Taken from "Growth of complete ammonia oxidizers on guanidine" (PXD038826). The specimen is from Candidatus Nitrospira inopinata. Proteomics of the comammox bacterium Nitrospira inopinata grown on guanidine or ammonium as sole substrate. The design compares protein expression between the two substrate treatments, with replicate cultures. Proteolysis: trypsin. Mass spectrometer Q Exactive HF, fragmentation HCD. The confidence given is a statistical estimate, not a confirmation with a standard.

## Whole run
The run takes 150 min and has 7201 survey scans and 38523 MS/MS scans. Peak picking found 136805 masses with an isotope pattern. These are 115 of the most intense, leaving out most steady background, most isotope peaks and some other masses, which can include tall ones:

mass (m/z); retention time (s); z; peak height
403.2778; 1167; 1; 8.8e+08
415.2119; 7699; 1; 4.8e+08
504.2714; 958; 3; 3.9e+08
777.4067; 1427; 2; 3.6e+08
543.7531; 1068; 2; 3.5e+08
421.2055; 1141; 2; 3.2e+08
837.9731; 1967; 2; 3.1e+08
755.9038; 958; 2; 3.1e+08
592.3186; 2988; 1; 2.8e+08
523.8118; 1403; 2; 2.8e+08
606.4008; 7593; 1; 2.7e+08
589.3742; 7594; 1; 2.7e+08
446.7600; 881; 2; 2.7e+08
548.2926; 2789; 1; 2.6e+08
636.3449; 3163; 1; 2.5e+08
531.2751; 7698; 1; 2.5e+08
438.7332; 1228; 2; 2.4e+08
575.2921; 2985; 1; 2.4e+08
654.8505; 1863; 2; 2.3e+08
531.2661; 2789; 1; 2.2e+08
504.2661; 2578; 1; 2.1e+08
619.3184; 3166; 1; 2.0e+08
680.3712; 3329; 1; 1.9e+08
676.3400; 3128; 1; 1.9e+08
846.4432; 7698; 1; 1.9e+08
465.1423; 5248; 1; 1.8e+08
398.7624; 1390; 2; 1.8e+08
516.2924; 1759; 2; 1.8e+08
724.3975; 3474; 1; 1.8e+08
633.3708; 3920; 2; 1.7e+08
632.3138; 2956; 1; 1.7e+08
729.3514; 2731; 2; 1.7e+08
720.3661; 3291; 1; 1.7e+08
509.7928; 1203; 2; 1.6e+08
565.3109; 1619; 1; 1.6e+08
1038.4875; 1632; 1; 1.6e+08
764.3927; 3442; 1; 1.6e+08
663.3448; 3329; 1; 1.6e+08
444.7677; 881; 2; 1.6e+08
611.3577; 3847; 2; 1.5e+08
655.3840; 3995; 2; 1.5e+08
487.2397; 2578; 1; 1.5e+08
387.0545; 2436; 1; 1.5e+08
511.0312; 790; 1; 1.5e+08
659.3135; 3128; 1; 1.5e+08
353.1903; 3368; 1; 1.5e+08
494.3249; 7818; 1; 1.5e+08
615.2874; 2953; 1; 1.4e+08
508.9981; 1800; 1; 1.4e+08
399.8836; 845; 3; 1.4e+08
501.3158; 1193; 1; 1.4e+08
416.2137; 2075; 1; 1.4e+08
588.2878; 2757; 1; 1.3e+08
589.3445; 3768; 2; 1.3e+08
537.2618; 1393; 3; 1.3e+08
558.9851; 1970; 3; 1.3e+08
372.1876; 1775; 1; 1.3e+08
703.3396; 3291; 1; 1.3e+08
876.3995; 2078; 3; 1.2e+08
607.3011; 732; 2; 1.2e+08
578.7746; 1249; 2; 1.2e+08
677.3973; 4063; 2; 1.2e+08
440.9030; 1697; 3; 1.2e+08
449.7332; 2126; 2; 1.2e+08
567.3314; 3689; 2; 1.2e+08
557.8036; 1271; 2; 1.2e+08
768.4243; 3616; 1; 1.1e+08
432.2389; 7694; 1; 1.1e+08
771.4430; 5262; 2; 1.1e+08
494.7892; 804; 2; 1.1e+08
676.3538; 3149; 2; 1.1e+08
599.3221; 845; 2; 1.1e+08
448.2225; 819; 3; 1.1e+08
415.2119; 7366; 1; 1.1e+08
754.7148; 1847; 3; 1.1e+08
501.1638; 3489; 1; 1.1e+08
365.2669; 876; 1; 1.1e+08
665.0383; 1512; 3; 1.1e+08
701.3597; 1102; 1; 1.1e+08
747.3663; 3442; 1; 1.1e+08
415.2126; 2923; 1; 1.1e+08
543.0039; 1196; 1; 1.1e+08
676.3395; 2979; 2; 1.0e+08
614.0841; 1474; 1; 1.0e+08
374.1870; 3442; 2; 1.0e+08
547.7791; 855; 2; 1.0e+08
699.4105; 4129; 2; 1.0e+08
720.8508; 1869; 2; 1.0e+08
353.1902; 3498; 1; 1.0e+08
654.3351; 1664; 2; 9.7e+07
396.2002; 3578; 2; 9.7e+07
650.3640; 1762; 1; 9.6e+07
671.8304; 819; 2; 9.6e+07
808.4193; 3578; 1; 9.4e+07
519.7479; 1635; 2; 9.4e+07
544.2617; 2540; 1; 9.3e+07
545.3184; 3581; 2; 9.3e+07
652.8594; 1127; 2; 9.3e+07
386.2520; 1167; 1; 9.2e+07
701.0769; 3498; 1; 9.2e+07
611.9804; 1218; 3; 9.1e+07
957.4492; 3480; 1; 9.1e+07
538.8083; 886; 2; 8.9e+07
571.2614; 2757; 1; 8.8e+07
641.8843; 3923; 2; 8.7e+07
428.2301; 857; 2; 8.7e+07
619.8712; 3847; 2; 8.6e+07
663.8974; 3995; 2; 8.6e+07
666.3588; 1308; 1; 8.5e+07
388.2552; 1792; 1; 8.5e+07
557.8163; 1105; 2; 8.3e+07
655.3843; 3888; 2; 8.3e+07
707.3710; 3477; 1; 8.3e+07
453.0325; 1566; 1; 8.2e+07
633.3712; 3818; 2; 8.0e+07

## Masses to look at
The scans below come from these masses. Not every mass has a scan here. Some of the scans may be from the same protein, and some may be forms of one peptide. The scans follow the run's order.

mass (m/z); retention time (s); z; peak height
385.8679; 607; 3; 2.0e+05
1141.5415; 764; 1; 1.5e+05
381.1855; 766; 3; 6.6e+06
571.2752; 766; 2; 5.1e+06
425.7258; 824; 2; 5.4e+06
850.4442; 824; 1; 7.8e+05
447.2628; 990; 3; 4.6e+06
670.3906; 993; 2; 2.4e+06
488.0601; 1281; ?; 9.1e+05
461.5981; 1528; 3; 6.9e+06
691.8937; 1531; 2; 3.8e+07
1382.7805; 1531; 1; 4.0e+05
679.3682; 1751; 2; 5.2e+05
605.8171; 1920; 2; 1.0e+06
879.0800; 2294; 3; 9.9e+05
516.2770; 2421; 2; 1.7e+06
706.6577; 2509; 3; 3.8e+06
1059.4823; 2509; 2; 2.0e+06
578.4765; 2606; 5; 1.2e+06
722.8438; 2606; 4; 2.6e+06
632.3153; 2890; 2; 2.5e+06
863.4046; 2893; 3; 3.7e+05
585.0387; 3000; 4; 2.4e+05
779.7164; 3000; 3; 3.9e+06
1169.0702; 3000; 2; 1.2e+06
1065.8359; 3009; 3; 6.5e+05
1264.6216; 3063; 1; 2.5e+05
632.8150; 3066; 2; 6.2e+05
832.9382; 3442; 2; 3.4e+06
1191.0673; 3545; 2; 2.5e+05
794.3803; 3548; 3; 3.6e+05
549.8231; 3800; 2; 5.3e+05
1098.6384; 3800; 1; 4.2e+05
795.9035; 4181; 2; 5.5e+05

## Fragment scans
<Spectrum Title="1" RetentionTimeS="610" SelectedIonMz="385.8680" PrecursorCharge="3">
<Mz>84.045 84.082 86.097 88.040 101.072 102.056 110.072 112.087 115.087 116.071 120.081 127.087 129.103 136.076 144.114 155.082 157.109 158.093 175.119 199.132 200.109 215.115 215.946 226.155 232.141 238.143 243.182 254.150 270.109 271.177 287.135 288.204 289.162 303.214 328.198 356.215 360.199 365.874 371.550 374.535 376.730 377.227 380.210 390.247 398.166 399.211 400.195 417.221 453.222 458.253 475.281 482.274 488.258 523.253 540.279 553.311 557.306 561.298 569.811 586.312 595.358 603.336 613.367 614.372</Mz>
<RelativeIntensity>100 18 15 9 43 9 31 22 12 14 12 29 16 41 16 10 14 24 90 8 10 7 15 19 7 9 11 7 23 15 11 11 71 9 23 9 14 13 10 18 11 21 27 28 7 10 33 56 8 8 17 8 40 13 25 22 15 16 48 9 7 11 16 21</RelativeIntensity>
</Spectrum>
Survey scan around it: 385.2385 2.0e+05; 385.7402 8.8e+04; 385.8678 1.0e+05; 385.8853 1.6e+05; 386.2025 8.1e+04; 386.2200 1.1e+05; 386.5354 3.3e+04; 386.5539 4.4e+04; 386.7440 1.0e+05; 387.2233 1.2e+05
Matched peaks: 175.119 y1, 232.141 y2, 289.162 y3, 417.221 y4, 488.258 y5, 271.177 b2, 328.198 b3, 540.279 b5, 157.109 y1-H2O, 158.093 y1-NH3, 215.115 y2-NH3, 399.211 y4-H2O, 400.195 y4-NH3, 254.150 b2-NH3, 127.087 b2-H2O 2+, 523.253 b5-NH3, 144.114 a1, 243.182 a2, 270.109 int. GPD, 398.166 int. GPDQ, 84.045 imm Q-NH3, 84.082 imm K-NH3, 88.040 imm D, 101.072 imm Q, 112.087 imm R-NH3
Best candidate: (+43.01)-KVGPDQAQGGR (0.65); K(+43.01)VGPDQAQGGR (0.20)
The peaks do not settle the modification site.

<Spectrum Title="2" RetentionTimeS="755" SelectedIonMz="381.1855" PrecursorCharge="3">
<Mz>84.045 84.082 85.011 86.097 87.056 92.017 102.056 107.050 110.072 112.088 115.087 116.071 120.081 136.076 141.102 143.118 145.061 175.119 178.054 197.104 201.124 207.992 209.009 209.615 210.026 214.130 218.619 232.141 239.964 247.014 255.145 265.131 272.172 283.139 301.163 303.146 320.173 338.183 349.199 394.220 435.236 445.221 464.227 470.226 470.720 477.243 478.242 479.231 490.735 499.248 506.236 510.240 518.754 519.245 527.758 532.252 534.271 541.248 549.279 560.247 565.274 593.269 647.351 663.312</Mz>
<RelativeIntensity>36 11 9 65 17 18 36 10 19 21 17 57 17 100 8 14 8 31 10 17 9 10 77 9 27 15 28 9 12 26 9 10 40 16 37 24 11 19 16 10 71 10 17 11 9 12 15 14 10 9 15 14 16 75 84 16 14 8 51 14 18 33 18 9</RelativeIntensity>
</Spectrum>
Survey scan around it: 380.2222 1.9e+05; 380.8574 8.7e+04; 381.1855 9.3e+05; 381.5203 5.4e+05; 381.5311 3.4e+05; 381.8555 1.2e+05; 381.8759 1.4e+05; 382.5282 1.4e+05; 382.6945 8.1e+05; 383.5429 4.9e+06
Matched peaks: 116.071 y1, 272.172 y2, 435.236 y3, 549.279 y4, 499.248 y7 2+, 527.758 y8 2+, 145.061 b2, 301.163 b3, 464.227 b4, 593.269 b5, 255.145 y2-NH3, 532.252 y4-NH3, 490.735 y7-NH3 2+, 518.754 y8-H2O 2+, 519.245 y8-NH3 2+, 565.274 a5, 214.130 int. GR, 320.173 int. RY, 506.236 int. GRYE, 84.045 imm E-H2O, 87.056 imm N, 102.056 imm E, 112.088 imm R-NH3, 136.076 imm Y
Best candidate: SGRYENYRP (0.99)

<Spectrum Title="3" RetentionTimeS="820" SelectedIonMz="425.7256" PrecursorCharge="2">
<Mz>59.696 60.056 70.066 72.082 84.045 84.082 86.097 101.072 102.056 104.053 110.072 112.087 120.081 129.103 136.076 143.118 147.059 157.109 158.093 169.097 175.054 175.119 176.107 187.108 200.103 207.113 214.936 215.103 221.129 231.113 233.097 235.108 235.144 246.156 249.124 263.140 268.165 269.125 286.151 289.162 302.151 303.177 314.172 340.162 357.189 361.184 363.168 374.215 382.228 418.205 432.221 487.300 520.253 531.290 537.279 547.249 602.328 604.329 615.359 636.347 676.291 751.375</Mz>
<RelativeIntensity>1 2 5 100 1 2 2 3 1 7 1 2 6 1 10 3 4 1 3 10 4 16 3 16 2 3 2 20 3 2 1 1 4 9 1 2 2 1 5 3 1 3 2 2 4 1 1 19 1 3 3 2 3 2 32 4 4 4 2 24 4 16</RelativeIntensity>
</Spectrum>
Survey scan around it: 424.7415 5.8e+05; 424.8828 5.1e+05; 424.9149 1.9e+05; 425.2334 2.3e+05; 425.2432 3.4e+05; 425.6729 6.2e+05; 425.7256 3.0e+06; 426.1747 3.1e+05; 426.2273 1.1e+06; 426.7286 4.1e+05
Matched peaks: 175.119 y1, 303.177 y2, 374.215 y3, 537.279 y4, 636.347 y5, 751.375 y6, 215.103 b2, 314.172 b3, 157.109 y1-H2O, 158.093 y1-NH3, 286.151 y2-NH3, 357.189 y3-NH3, 520.253 y4-NH3, 187.108 a2, 200.103 int. AQ, 207.113 int. YA-CO, 235.108 int. YA, 235.144 int. VY-CO, 263.140 int. VY, 363.168 int. YAQ, 72.082 imm V, 84.045 imm Q-NH3, 101.072 imm Q, 112.087 imm R-NH3, 136.076 imm Y
Best candidate: VDVYAQR (0.99)

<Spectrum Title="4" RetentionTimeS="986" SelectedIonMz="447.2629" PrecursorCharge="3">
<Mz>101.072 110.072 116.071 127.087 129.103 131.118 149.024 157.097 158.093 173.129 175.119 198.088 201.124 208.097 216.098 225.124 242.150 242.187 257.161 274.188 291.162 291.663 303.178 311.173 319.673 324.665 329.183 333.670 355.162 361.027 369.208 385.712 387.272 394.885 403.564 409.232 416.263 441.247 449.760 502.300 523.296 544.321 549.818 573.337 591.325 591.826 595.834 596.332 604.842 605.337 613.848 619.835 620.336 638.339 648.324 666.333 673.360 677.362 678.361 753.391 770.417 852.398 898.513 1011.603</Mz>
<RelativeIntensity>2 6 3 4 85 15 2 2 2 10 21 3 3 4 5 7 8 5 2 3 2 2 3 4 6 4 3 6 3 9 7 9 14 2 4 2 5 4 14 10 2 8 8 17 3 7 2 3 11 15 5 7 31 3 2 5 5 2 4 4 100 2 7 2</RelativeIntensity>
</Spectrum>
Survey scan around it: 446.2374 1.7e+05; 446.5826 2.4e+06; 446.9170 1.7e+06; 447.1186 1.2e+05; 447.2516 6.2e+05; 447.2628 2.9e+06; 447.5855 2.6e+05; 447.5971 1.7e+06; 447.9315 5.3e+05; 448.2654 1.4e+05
Matched peaks: 175.119 y1, 303.178 y2, 416.263 y3, 544.321 y4, 673.360 y5, 770.417 y6, 385.712 y6 2+, 898.513 y7, 449.760 y7 2+, 1011.603 y8, 549.818 y9 2+, 613.848 y10 2+, 242.150 b2, 329.183 b3, 158.093 y1-NH3, 753.391 y6-NH3, 441.247 y7-NH3 2+, 604.842 y10-H2O 2+, 605.337 y10-NH3 2+, 225.124 b2-NH3, 311.173 b3-H2O, 173.129 int. SL-CO, 198.088 int. QS-H2O, 201.124 int. SL, 216.098 int. QS, 242.187 int. LK, 355.162 int. PEQ, 101.072 imm Q
Best candidate: IQSLKPEQIQR (0.99)
Probable second peptide in the scan: VGHRDTVADLVR, charge 3, m/z 446.58; its peaks: 157.097 b2, 274.188 y2, 387.272 y3, 502.300 y4, 573.337 y5, 666.333 b6

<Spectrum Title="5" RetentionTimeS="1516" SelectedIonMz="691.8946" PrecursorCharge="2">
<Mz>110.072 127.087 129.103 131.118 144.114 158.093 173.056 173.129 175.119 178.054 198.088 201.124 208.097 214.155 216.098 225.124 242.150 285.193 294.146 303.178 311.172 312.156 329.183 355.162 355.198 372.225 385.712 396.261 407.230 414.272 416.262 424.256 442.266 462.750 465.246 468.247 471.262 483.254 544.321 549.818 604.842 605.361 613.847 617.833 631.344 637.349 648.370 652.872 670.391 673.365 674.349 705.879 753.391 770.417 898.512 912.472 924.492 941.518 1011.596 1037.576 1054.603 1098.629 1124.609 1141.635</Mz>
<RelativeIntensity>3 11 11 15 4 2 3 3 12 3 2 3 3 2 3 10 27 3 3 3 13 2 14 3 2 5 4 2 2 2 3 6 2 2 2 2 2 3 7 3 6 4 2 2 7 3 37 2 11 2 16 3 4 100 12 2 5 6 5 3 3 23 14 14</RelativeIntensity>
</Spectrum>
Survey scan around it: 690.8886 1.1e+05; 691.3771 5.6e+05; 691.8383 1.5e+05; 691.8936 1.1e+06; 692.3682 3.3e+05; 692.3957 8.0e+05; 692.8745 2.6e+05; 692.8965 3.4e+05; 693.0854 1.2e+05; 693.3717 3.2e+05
Against scan 4, the neutral mass is about 43.01 Da heavier. Shared peaks include scan 4's b3, y1, y2, y3, y4, y5, y6 and y6 2+. Moved by the same mass, divided by the ion's charge: that scan's y7 to 941.518, y7 2+ to 471.262, y8 to 1054.603.
Matched peaks: 175.119 y1, 303.178 y2, 416.262 y3, 544.321 y4, 673.365 y5, 770.417 y6, 385.712 y6 2+, 941.518 y7, 471.262 y7 2+, 1054.603 y8, 1141.635 y9, 242.150 b2, 329.183 b3, 442.266 b4, 604.842 b10 2+, 158.093 y1-NH3, 753.391 y6-NH3, 924.492 y7-NH3, 462.750 y7-NH3 2+, 1037.576 y8-NH3, 1124.609 y9-NH3, 225.124 b2-NH3, 311.172 b3-H2O, 312.156 b3-NH3, 424.256 b4-H2O, 214.155 a2, 414.272 a4, 173.129 int. SL-CO, 198.088 int. QS-H2O, 201.124 int. SL, 216.098 int. QS, 285.193 int. LK(+43.01), 355.162 int. PEQ, 372.225 int. SLK(+43.01), 468.247 int. PEQI
Best candidate: IQSLK(+43.01)PEQIQR (0.90)

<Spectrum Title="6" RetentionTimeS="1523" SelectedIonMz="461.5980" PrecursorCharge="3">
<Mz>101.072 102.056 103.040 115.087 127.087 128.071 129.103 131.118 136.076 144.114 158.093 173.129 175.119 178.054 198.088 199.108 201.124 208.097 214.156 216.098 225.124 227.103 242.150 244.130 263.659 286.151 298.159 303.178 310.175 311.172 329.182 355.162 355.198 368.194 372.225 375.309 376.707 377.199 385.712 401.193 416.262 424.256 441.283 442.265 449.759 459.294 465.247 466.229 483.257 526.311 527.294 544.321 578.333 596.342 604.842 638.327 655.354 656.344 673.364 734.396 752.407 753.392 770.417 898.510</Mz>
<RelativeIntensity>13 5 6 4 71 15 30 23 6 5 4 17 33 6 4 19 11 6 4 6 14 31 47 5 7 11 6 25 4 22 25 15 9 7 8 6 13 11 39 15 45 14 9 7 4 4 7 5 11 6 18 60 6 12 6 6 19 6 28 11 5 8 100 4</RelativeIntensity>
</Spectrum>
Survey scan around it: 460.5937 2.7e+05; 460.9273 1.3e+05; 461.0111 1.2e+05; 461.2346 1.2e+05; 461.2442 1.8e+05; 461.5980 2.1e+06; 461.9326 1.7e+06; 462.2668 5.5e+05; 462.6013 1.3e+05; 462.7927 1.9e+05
Matched peaks: nothing assigned
Best candidate: no confident match

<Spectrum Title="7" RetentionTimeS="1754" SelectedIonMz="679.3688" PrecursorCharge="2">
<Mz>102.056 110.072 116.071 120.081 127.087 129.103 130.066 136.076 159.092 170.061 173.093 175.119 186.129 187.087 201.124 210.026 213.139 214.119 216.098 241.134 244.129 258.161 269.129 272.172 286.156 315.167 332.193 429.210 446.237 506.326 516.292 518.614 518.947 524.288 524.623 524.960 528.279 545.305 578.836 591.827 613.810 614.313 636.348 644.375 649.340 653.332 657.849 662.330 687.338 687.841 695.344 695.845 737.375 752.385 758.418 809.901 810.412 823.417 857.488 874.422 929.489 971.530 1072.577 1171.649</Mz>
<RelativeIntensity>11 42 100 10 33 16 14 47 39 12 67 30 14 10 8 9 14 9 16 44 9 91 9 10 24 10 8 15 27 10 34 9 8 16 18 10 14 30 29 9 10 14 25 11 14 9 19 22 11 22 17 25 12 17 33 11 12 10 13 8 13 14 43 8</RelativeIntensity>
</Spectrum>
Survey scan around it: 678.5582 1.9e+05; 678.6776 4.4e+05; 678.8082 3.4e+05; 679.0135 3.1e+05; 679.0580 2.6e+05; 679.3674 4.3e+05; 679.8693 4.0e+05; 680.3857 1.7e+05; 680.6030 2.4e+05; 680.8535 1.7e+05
Matched peaks: 332.193 y3, 446.237 y4, 545.305 y5, 644.375 y6, 758.418 y7, 857.488 y8, 971.530 y9, 1072.577 y10, 1171.649 y11, 286.156 b2, 129.103 y1-H2O, 201.124 y2-NH3, 315.167 y3-NH3, 429.210 y4-NH3, 528.279 y5-NH3, 258.161 a2, 159.092 imm W
Best candidate: WVTNVNVVNNAK (0.99)

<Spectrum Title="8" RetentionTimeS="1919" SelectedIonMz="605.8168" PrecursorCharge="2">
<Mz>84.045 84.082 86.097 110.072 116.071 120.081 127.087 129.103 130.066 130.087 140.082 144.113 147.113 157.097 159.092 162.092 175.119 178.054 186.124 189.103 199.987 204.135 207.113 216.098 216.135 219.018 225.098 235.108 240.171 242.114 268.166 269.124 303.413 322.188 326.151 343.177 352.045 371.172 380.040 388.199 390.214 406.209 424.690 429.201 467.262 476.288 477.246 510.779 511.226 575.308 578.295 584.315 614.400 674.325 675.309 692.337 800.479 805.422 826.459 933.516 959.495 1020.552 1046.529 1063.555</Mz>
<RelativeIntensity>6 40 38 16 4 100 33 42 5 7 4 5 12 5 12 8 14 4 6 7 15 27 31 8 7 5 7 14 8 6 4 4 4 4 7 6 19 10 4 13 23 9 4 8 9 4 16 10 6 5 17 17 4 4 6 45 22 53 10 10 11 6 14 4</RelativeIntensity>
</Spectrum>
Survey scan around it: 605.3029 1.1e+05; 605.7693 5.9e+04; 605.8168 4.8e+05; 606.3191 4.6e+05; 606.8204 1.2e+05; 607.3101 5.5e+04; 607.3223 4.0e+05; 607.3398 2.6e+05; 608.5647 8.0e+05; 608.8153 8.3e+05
Matched peaks: nothing assigned
Best candidate: no peptide assigned

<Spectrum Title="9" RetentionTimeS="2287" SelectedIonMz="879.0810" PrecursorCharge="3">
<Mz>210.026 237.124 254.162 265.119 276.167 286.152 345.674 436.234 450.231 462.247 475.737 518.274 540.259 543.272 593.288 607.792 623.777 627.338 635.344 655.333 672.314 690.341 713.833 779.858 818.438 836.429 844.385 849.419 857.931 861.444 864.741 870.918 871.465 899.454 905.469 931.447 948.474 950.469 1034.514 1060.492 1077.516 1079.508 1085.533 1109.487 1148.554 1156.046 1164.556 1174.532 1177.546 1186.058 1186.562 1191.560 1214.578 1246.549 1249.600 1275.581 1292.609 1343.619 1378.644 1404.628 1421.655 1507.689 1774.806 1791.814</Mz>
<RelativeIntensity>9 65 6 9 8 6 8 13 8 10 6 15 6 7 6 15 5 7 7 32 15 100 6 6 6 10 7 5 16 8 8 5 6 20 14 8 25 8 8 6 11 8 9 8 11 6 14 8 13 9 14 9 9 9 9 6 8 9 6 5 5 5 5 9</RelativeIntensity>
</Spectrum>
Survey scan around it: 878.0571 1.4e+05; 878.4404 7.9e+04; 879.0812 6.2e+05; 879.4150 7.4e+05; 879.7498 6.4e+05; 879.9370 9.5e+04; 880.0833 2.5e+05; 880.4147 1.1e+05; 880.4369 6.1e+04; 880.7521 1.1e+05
Matched peaks: 276.167 y2, 462.247 y3, 593.288 y4, 690.341 y5, 345.674 y5 2+, 861.444 y6, 948.474 y7, 1077.516 y8, 1191.560 y9, 1292.609 y10, 1421.655 y11, 1186.058 y18 2+, 265.119 b2, 518.274 b4, 655.333 b5, 899.454 b7, 450.231 b7 2+, 1085.533 b8, 543.272 b8 2+, 1214.578 b9, 607.792 b9 2+, 1343.619 b10, 672.314 b10 2+, 779.858 b12 2+, 844.385 b13 2+, 931.447 y7-NH3, 1060.492 y8-NH3, 1174.532 y9-NH3, 1275.581 y10-NH3, 1404.628 y11-NH3, 1177.546 y18-NH3 2+, 713.833 b11-H2O 2+, 237.124 a2, 627.338 a5, 871.465 a7, 254.162 int. PR, 635.344 int. PRHPF, 1186.562 y18 2+ M+1
Best candidate: TYPRHPFWEETNESK(+43.01)PMWTR (0.90)

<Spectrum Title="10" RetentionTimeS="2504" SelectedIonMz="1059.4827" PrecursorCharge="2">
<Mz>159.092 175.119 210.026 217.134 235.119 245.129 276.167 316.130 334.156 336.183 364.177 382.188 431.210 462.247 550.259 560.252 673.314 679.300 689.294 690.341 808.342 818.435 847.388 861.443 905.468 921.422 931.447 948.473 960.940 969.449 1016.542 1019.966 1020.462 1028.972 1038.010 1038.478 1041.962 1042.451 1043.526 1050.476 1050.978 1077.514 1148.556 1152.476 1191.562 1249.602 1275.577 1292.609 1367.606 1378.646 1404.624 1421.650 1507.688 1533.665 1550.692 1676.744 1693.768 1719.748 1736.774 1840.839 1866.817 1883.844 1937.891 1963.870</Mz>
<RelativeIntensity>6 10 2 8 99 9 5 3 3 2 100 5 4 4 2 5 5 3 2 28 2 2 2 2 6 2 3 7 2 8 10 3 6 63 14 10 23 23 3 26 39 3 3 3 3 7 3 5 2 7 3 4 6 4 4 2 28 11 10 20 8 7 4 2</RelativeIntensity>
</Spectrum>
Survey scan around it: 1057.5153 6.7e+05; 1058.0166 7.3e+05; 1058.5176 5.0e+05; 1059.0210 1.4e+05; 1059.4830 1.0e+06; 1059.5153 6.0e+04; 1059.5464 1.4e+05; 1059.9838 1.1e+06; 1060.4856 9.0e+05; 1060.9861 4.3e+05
Against scan 9, the neutral mass is about 517.27 Da lighter. Shared peaks include scan 9's y3, y5, y6, y7, y8, y9, y10 and y11. Shifted by that mass: that scan's b7 to 382.188 (b3 here).
Matched peaks: 175.119 y1, 276.167 y2, 462.247 y3, 690.341 y5, 861.443 y6, 948.473 y7, 1077.514 y8, 1191.562 y9, 1292.609 y10, 1421.650 y11, 1550.692 y12, 1736.774 y13, 1883.844 y14, 235.119 b2, 382.188 b3, 673.314 y5-NH3, 931.447 y7-NH3, 1275.577 y10-NH3, 1404.624 y11-NH3, 1533.665 y12-NH3, 1719.748 y13-NH3, 1866.817 y14-NH3, 1963.870 y15-NH3, 364.177 b3-H2O, 550.259 b4-H2O, 679.300 b5-H2O, 808.342 b6-H2O, 1152.476 b9-H2O, 1050.476 p-H2O 2+, 1050.978 p-NH3 2+, 217.134 int. PF-CO, 245.129 int. PF, 316.130 int. WE, 334.156 int. FW, 431.210 int. PFW, 560.252 int. PFWE, 689.294 int. PFWEE, 159.092 imm W
Best candidate: HPFWEETNESK(+43.01)PMWTR (0.85)

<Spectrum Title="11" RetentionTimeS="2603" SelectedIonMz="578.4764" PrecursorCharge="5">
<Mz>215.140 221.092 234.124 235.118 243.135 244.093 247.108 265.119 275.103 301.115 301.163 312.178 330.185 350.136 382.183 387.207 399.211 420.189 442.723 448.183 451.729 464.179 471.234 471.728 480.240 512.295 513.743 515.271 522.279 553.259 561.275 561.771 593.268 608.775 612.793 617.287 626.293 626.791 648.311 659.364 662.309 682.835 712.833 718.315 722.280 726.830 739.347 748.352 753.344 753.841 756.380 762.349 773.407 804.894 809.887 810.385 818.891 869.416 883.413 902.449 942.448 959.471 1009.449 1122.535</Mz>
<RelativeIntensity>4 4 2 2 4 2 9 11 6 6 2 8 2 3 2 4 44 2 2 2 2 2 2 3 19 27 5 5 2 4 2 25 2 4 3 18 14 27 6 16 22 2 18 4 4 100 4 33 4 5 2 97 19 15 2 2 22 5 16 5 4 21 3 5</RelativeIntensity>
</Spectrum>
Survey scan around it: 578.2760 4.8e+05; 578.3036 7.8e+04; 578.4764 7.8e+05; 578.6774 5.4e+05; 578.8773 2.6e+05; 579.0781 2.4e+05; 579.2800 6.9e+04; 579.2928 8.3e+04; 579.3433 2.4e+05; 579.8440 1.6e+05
Matched peaks: 312.178 y2, 399.211 y3, 512.295 y4, 659.364 y5, 330.185 y5 2+, 773.407 y6, 387.207 y6 2+, 902.449 y7, 451.729 y7 2+, 959.471 y8, 480.240 y8 2+, 1122.535 y9, 561.771 y9 2+, 626.293 y10 2+, 682.835 y11 2+, 301.163 b3, 593.268 b5, 513.743 b8 2+, 626.791 b10 2+, 662.309 b11 2+, 726.830 b12 2+, 762.349 b13 2+, 818.891 b14 2+, 883.413 b15 2+, 382.183 y3-NH3, 756.380 y6-NH3, 442.723 y7-H2O 2+, 942.448 y8-NH3, 471.234 y8-H2O 2+, 471.728 y8-NH3 2+, 617.287 y10-H2O 2+, 1009.449 b8-NH3, 553.259 b9-H2O 2+, 718.315 b12-NH3 2+, 753.344 b13-H2O 2+, 753.841 b13-NH3 2+, 809.887 b14-H2O 2+, 810.385 b14-NH3 2+, 215.140 int. IE-CO, 221.092 int. YG, 243.135 int. IE, 244.093 int. EN, 301.115 int. GEN, 350.136 int. EYG, 448.183 int. GENF, 464.179 int. YGEN
Best candidate: SGRYENYRPEAEAIEYGENFISHR via the M+1 peak (0.99)

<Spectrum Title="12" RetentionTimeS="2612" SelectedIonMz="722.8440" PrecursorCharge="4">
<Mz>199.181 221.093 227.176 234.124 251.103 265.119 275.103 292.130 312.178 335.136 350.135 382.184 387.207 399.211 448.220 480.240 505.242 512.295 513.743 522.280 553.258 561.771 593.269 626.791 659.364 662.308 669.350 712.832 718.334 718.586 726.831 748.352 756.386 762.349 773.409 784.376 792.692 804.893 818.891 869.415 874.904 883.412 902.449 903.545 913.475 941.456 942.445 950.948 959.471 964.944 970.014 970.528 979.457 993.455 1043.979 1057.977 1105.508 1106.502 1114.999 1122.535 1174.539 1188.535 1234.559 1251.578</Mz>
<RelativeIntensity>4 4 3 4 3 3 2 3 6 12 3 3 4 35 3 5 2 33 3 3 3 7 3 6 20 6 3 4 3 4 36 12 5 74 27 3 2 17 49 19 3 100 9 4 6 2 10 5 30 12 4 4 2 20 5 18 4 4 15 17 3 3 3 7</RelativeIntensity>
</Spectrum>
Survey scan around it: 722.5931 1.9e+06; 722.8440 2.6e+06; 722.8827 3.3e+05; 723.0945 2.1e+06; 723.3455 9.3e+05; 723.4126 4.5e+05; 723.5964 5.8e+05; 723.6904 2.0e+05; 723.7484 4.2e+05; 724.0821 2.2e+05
Matched peaks: 312.178 y2, 399.211 y3, 512.295 y4, 659.364 y5, 773.409 y6, 387.207 y6 2+, 902.449 y7, 959.471 y8, 480.240 y8 2+, 1122.535 y9, 561.771 y9 2+, 1251.578 y10, 593.269 b5, 513.743 b8 2+, 626.791 b10 2+, 662.308 b11 2+, 726.831 b12 2+, 762.349 b13 2+, 818.891 b14 2+, 883.412 b15 2+, 964.944 b16 2+, 993.455 b17 2+, 1057.977 b18 2+, 1114.999 b19 2+, 1188.535 b20 2+, 792.692 b20 3+, 382.184 y3-NH3, 756.386 y6-NH3, 941.456 y8-H2O, 942.445 y8-NH3, 1106.502 b9-NH3, 553.258 b9-H2O 2+, 1234.559 b10-H2O, 874.904 b15-NH3 2+, 718.334 p-NH3 4+, 221.093 int. YG, 350.135 int. EYG, 718.586 p-NH3 4+ M+1
Best candidate: SGRYENYRPEAEAIEYGENFISHR via the M+1 peak (0.99)

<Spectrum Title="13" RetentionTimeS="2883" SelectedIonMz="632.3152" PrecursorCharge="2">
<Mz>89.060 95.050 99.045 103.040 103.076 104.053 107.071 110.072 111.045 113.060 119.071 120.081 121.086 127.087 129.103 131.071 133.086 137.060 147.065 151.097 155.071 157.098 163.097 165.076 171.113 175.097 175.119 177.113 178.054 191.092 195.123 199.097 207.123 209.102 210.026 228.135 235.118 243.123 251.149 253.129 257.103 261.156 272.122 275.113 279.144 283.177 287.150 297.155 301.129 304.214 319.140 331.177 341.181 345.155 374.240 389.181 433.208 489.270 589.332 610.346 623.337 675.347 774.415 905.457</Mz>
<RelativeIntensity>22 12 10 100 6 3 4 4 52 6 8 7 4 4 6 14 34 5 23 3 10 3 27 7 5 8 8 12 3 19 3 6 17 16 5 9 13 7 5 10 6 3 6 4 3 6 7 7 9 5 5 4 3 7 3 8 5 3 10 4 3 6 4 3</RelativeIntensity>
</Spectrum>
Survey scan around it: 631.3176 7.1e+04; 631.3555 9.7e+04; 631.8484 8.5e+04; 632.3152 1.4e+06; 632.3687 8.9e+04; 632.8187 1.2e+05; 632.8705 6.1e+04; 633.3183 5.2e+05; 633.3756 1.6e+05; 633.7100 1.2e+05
Matched peaks: 261.156 y2, 374.240 y3, 489.270 y4, 675.347 y5, 774.415 y6, 905.457 y7, 171.113 b2, 228.135 b3, 129.103 y1-H2O, 104.053 imm M
Best candidate: LGGMMVWDLNK (0.90)

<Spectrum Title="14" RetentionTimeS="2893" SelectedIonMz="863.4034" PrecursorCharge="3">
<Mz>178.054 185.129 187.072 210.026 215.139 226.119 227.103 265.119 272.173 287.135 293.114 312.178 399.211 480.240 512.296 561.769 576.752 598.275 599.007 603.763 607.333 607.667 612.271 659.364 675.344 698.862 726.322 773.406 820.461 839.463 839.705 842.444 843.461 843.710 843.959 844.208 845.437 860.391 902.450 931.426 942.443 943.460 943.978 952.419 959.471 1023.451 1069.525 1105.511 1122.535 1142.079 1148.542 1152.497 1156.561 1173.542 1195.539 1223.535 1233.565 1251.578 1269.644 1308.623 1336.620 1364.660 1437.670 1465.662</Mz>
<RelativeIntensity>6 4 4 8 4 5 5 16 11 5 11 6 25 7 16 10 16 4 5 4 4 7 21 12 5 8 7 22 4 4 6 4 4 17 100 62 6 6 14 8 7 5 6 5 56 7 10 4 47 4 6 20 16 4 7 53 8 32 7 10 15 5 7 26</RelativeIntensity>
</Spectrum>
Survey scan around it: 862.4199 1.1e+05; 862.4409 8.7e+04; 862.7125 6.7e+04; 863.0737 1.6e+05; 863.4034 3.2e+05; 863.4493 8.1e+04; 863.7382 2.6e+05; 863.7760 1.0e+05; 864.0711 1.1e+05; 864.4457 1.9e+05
Matched peaks: 312.178 y2, 399.211 y3, 512.296 y4, 659.364 y5, 773.406 y6, 902.450 y7, 959.471 y8, 480.240 y8 2+, 1122.535 y9, 561.769 y9 2+, 1251.578 y10, 1364.660 y11, 293.114 b2, 726.322 b5, 952.419 b7, 1023.451 b8, 1152.497 b9, 576.752 b9 2+, 1223.535 b10, 612.271 b10 2+, 1336.620 b11, 1465.662 b12, 942.443 y8-NH3, 1105.511 y9-NH3, 1233.565 y10-H2O, 603.763 b10-NH3 2+, 265.119 a2, 1195.539 a10, 1308.623 a11, 1437.670 a12, 185.129 int. AI, 187.072 int. GE, 227.103 int. PE
Best candidate: YENYRPEAEAIEYGENFISHR via the M+1 peak (0.99)

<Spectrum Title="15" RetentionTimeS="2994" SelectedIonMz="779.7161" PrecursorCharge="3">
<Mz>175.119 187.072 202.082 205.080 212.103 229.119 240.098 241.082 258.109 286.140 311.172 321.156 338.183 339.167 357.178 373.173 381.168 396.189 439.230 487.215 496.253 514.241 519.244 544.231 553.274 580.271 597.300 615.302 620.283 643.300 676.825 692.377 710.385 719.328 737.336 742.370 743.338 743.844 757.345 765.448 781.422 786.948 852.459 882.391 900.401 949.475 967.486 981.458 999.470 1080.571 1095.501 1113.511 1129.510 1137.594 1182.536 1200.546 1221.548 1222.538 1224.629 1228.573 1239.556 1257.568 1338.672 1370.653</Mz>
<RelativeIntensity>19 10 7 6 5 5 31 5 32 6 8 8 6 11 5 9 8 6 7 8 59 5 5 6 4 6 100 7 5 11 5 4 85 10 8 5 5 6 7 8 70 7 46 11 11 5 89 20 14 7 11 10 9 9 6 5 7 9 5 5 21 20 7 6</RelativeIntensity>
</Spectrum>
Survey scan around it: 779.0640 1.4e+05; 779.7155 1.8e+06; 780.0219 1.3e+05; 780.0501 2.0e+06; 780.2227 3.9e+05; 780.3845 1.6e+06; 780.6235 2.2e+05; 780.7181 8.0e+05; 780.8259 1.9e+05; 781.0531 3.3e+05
Matched peaks: 175.119 y1, 338.183 y2, 439.230 y3, 496.253 y4, 597.300 y5, 710.385 y6, 781.422 y7, 852.459 y8, 967.486 y9, 1080.571 y10, 1137.594 y11, 1224.629 y12, 1338.672 y13, 258.109 b2, 357.178 b3, 737.336 b6, 900.401 b7, 999.470 b8, 1113.511 b9, 1200.546 b10, 1257.568 b11, 1370.653 b12, 743.338 b13 2+, 321.156 y2-NH3, 580.271 y5-NH3, 692.377 y6-H2O, 949.475 y9-H2O, 240.098 b2-H2O, 241.082 b2-NH3, 339.167 b3-H2O, 396.189 b4-H2O, 719.328 b6-H2O, 882.391 b7-H2O, 981.458 b8-H2O, 1095.501 b9-H2O, 1182.536 b10-H2O, 1239.556 b11-H2O, 620.283 b11-H2O 2+, 676.825 b12-H2O 2+, 187.072 int. DA, 202.082 int. NS, 229.119 int. ID, 286.140 int. GID, 373.173 int. SGID, 381.168 int. GWH, 514.241 int. HYVN, 544.231 int. GWHY, 743.844 b13 2+ M+1
Best candidate: EQVGWHYVNSGIDAALTGTYR (0.99)

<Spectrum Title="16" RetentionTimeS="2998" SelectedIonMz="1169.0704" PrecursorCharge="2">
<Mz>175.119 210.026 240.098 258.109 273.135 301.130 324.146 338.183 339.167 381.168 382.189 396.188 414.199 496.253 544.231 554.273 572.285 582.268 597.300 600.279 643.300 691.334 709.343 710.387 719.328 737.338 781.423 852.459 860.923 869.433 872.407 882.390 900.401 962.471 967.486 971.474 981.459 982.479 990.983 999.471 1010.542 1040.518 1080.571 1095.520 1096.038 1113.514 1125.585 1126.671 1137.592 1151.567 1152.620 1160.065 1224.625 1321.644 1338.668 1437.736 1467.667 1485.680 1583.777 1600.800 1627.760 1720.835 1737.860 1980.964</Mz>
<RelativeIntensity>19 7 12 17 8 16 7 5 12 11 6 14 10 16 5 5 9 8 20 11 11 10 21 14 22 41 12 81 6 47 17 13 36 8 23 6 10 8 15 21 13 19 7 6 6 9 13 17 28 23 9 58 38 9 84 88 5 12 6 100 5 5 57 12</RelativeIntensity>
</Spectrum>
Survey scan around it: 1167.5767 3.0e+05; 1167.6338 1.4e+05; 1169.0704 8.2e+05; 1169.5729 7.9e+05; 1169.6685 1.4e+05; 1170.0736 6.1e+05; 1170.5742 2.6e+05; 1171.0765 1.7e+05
Same neutral mass as scan 15, at another charge and at about the same time. Recurring here: that scan's y6, y7, y8, y9, y10, y11, y12 and y13.
Matched peaks: 175.119 y1, 338.183 y2, 496.253 y4, 597.300 y5, 710.387 y6, 781.423 y7, 852.459 y8, 967.486 y9, 1080.571 y10, 1137.592 y11, 1224.625 y12, 1338.668 y13, 1437.736 y14, 1600.800 y15, 1737.860 y16, 869.433 y16 2+, 962.471 y17 2+, 1980.964 y18, 990.983 y18 2+, 1040.518 y19 2+, 258.109 b2, 414.199 b4, 600.279 b5, 737.338 b6, 900.401 b7, 999.471 b8, 1113.514 b9, 1485.680 b13, 1627.760 b15, 1321.644 y13-NH3, 1583.777 y15-NH3, 1720.835 y16-NH3, 860.923 y16-NH3 2+, 982.479 y18-NH3 2+, 1096.038 y20-NH3 2+, 240.098 b2-H2O, 339.167 b3-H2O, 396.188 b4-H2O, 582.268 b5-H2O, 719.328 b6-H2O, 882.390 b7-H2O, 981.459 b8-H2O, 1467.667 b13-H2O, 572.285 a5, 709.343 a6, 872.407 a7, 971.474 a8, 1160.065 p-H2O 2+, 273.135 int. HY-CO, 301.130 int. HY, 324.146 int. WH, 381.168 int. GWH, 544.231 int. GWHY
Best candidate: EQVGWHYVNSGIDAALTGTYR (0.99)

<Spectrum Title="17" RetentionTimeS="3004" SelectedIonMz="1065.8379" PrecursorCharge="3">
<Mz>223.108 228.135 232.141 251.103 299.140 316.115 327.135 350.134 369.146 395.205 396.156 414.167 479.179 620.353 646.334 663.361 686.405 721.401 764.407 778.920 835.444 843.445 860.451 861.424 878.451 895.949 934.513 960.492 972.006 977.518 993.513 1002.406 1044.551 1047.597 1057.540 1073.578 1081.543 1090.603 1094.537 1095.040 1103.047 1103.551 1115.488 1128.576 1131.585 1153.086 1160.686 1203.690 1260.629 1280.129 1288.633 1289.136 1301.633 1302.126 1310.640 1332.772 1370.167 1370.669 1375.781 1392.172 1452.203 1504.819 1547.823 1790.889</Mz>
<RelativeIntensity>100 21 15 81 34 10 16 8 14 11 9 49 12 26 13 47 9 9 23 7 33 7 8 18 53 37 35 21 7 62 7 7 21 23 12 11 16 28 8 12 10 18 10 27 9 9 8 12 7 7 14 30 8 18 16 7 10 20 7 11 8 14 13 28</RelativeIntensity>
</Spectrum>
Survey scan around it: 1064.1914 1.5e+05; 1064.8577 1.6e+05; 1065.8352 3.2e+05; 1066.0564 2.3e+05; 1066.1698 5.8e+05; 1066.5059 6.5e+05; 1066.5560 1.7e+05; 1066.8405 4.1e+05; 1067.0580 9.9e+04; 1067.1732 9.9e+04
Matched peaks: nothing assigned
Best candidate: no confident match

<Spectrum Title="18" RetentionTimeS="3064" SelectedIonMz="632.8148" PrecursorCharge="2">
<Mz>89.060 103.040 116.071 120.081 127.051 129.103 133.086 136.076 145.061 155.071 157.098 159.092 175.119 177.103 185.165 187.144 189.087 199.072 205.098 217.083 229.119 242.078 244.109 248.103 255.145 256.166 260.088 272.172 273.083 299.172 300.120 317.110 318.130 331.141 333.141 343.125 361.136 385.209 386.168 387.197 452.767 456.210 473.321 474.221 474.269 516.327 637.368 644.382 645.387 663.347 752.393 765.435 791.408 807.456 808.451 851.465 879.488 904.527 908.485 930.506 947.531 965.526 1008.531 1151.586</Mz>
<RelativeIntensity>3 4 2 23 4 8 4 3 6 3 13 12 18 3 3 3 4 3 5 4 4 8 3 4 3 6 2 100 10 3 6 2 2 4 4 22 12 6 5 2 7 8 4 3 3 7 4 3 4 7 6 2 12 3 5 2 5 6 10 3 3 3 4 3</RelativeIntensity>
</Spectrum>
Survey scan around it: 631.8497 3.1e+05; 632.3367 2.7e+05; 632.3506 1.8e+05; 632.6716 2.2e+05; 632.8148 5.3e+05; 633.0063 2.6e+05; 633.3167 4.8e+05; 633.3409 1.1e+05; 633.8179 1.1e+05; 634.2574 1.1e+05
Matched peaks: 175.119 y1, 272.172 y2, 387.197 y3, 663.347 y5, 791.408 y6, 145.061 b1, 260.088 b2, 361.136 b3, 474.221 b4, 255.145 y2-NH3, 242.078 b2-H2O, 343.125 b3-H2O, 456.210 b4-H2O, 333.141 a3, 189.087 int. DT-CO, 199.072 int. DT-H2O, 217.083 int. DT, 229.119 int. LD, 136.076 imm Y
Best candidate: (+43.01)-TDTLQYLDPR (0.90)

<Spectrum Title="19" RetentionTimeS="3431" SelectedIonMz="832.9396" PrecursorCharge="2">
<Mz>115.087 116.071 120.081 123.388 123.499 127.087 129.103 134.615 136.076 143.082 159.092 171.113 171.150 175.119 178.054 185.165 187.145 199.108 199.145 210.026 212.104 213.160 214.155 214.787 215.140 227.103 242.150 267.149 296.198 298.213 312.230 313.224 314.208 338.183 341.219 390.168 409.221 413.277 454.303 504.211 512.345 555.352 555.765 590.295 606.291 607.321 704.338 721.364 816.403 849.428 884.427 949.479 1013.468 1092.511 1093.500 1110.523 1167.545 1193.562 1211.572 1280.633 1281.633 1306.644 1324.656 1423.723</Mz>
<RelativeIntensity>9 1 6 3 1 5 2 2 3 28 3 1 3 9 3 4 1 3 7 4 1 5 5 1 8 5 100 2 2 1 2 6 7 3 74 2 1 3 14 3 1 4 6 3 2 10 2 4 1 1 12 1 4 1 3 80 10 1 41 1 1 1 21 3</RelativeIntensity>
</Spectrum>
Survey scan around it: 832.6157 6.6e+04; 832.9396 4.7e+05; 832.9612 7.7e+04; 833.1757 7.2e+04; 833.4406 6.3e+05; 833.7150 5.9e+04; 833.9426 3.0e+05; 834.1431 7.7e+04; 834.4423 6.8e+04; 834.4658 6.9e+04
Matched peaks: 175.119 y1, 338.183 y2, 409.221 y3, 607.321 y5, 721.364 y6, 884.427 y7, 1013.468 y8, 1110.523 y9, 555.765 y9 2+, 1211.572 y10, 606.291 y10 2+, 1324.656 y11, 1423.723 y12, 143.082 b1, 242.150 b2, 341.219 b3, 454.303 b4, 555.352 b5, 590.295 y5-NH3, 704.338 y6-NH3, 1092.511 y9-H2O, 1093.500 y9-NH3, 1193.562 y10-H2O, 1306.644 y11-H2O, 115.087 a1, 214.155 a2, 313.224 a3, 171.113 int. TP-CO, 171.150 int. VV-CO, 185.165 int. VI-CO, 187.145 int. IT-CO, 199.108 int. TP, 199.145 int. VV, 212.104 int. NP, 213.160 int. VI, 215.140 int. IT, 227.103 int. PE, 296.198 int. VIT-H2O, 312.230 int. VVI, 314.208 int. VIT, 390.168 int. PEY, 413.277 int. VVIT, 504.211 int. PEYN, 136.076 imm Y
Best candidate: (+43.01)-VVVITPEYNPTAYR (0.90)

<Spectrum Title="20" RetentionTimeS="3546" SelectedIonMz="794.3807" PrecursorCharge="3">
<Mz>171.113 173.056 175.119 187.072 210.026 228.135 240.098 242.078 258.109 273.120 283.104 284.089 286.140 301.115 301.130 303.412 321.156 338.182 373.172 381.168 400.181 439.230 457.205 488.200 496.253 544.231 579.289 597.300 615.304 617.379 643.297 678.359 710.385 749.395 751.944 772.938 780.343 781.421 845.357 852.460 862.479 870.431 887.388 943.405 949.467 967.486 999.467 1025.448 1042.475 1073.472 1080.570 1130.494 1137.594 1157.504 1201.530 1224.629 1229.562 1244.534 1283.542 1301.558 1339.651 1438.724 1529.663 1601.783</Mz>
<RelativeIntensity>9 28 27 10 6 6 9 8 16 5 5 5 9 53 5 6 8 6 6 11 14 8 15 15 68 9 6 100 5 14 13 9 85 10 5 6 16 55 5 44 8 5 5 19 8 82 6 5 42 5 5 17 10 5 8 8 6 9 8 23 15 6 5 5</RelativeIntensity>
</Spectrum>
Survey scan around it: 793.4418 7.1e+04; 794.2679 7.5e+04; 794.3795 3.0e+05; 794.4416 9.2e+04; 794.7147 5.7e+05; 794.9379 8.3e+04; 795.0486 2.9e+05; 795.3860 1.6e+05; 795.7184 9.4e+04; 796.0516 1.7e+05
Matched peaks: nothing assigned
Best candidate: unassigned

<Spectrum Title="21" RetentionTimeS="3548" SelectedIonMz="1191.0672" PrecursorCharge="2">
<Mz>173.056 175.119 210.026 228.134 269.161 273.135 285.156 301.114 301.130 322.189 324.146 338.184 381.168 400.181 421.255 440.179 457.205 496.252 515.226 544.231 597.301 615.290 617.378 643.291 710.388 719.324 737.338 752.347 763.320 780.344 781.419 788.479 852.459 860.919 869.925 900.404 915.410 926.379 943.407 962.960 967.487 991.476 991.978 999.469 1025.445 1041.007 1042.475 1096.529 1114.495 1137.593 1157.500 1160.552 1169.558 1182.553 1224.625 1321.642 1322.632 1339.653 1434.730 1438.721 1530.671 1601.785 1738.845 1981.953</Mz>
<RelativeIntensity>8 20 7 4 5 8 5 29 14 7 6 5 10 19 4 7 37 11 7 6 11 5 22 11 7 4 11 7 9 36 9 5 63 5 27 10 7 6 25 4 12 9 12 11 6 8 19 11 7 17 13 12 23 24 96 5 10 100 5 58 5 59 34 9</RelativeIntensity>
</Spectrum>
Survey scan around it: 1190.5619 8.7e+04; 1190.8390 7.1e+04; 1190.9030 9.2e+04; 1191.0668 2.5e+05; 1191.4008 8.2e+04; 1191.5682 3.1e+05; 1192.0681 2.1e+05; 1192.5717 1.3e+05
Matched peaks: nothing assigned
Best candidate: no confident match

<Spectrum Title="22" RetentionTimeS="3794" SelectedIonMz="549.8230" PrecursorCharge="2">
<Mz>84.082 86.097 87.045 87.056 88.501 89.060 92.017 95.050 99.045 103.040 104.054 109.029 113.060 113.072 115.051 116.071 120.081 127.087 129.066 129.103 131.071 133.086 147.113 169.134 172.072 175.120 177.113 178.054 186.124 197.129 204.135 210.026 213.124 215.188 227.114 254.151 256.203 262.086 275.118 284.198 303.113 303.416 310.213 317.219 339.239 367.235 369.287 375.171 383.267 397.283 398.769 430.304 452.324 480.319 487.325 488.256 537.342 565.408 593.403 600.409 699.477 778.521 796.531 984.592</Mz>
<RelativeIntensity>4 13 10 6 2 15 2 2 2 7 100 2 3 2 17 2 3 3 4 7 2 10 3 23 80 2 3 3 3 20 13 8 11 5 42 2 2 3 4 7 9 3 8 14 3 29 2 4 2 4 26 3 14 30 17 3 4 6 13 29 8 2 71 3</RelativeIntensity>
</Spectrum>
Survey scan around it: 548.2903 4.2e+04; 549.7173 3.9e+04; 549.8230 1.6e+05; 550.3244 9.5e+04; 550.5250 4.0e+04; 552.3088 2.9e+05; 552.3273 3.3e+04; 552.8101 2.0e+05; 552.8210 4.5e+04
Matched peaks: 147.113 y1, 204.135 y2, 317.219 y3, 430.304 y4, 487.325 y5, 600.409 y6, 699.477 y7, 796.531 y8, 398.769 y8 2+, 984.592 y10, 115.051 b1, 172.072 b2, 303.113 b3, 129.103 y1-H2O, 186.124 y2-H2O, 87.056 a1, 275.118 a3, 169.134 int. PV-CO, 197.129 int. PV, 284.198 int. LGI, 310.213 int. PVL, 367.235 int. PVLG, 383.267 int. VLGI, 397.283 int. LGII, 480.319 int. PVLGI, 593.403 int. PVLGII, 84.082 imm K-NH3, 86.097 imm L/I, 104.054 imm M
Best candidate: (+43.01)-AGMPVLGIIGK (0.85)

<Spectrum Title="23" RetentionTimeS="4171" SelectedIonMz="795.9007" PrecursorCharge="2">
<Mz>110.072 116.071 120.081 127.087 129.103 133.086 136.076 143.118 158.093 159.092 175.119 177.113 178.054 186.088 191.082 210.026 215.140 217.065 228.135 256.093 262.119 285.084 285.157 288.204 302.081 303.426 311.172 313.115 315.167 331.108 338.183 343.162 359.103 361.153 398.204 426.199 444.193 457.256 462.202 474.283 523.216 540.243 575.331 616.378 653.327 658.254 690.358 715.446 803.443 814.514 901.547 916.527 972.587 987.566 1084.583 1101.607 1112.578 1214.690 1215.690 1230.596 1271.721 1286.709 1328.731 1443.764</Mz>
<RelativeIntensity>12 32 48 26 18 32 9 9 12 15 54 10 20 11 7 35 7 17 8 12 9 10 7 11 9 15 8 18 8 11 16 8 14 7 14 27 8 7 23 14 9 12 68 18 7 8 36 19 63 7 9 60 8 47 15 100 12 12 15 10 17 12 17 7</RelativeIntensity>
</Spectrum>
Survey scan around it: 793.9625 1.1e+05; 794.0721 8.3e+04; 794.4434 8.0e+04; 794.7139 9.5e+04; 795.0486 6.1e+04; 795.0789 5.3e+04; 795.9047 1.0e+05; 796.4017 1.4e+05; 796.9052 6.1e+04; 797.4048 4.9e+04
Matched peaks: 175.119 y1, 288.204 y2, 474.283 y3, 575.331 y4, 690.358 y5, 803.443 y6, 916.527 y7, 987.566 y8, 1101.607 y9, 1214.690 y10, 1271.721 y11, 1328.731 y12, 1443.764 y13, 158.093 y1-NH3, 457.256 y3-NH3, 1084.583 y9-NH3, 256.093 b3-CH4SO, 302.081 b3-H2O, 313.115 b4-CH4SO, 359.103 b4-H2O, 426.199 b5-CH4SO, 540.243 b6-CH4SO, 658.254 b7-NH3, 186.088 int. NA, 228.135 int. IN, 285.157 int. GIN, 343.162 int. N(+0.98)GGI, 159.092 imm W, 1215.690 y10 M+1
Best candidate: M(+15.99)N(+0.98)GGINALLDTWIR (0.99)

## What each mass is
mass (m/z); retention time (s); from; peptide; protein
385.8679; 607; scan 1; (+43.01)-KVGPDQAQGGR (site uncertain); nxrA
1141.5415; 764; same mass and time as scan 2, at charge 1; SGRYENYRP; nxrA
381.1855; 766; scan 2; SGRYENYRP; nxrA
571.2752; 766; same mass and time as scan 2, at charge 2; SGRYENYRP; nxrA
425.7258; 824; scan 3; VDVYAQR; nxrA
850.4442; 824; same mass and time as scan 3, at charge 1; VDVYAQR; nxrA
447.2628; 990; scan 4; IQSLKPEQIQR; nxrA
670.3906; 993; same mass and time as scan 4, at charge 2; IQSLKPEQIQR; nxrA
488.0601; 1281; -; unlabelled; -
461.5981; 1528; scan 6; unlabelled; -
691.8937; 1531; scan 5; IQSLK(+43.01)PEQIQR; nxrA
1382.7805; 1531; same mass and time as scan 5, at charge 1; IQSLK(+43.01)PEQIQR; nxrA
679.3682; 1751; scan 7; WVTNVNVVNNAK; nxrA
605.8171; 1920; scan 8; unlabelled; -
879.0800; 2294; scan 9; TYPRHPFWEETNESK(+43.01)PMWTR; nxrA
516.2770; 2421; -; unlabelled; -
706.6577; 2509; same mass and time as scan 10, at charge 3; HPFWEETNESK(+43.01)PMWTR; nxrA
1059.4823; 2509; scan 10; HPFWEETNESK(+43.01)PMWTR; nxrA
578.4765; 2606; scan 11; SGRYENYRPEAEAIEYGENFISHR via the M+1 peak; nxrA
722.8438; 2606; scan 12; SGRYENYRPEAEAIEYGENFISHR via the M+1 peak; nxrA
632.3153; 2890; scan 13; LGGMMVWDLNK; nxrA
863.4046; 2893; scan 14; YENYRPEAEAIEYGENFISHR via the M+1 peak; nxrA
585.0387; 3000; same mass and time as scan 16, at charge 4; EQVGWHYVNSGIDAALTGTYR; nxrA
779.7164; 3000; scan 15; EQVGWHYVNSGIDAALTGTYR; nxrA
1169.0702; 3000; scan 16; EQVGWHYVNSGIDAALTGTYR; nxrA
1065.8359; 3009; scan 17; unlabelled; -
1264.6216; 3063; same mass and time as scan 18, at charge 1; (+43.01)-TDTLQYLDPR; nxrA
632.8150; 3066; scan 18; (+43.01)-TDTLQYLDPR; nxrA
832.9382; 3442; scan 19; (+43.01)-VVVITPEYNPTAYR; nxrA
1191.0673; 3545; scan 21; unlabelled; -
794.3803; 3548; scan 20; unlabelled; -
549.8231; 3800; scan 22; (+43.01)-AGMPVLGIIGK; nxrA
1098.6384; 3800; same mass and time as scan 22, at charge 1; (+43.01)-AGMPVLGIIGK; nxrA
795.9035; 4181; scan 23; M(+15.99)N(+0.98)GGINALLDTWIR; nxrA

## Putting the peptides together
- Scans 1, 2, 3, 4, 5, 7, 9, 10, 11, 12, 13, 14, 15, 16, 18, 19, 22 and 23: 15 peptides of Nitrite oxidoreductase, alpha subunit (nxrA, A0A0S4KRS1, Candidatus Nitrospira). These scans cover residues 226-236, 242-266, 331-344, 390-399, 418-439, 448-468, 651-662, 766-772 and 801-844 of its 1145 residues.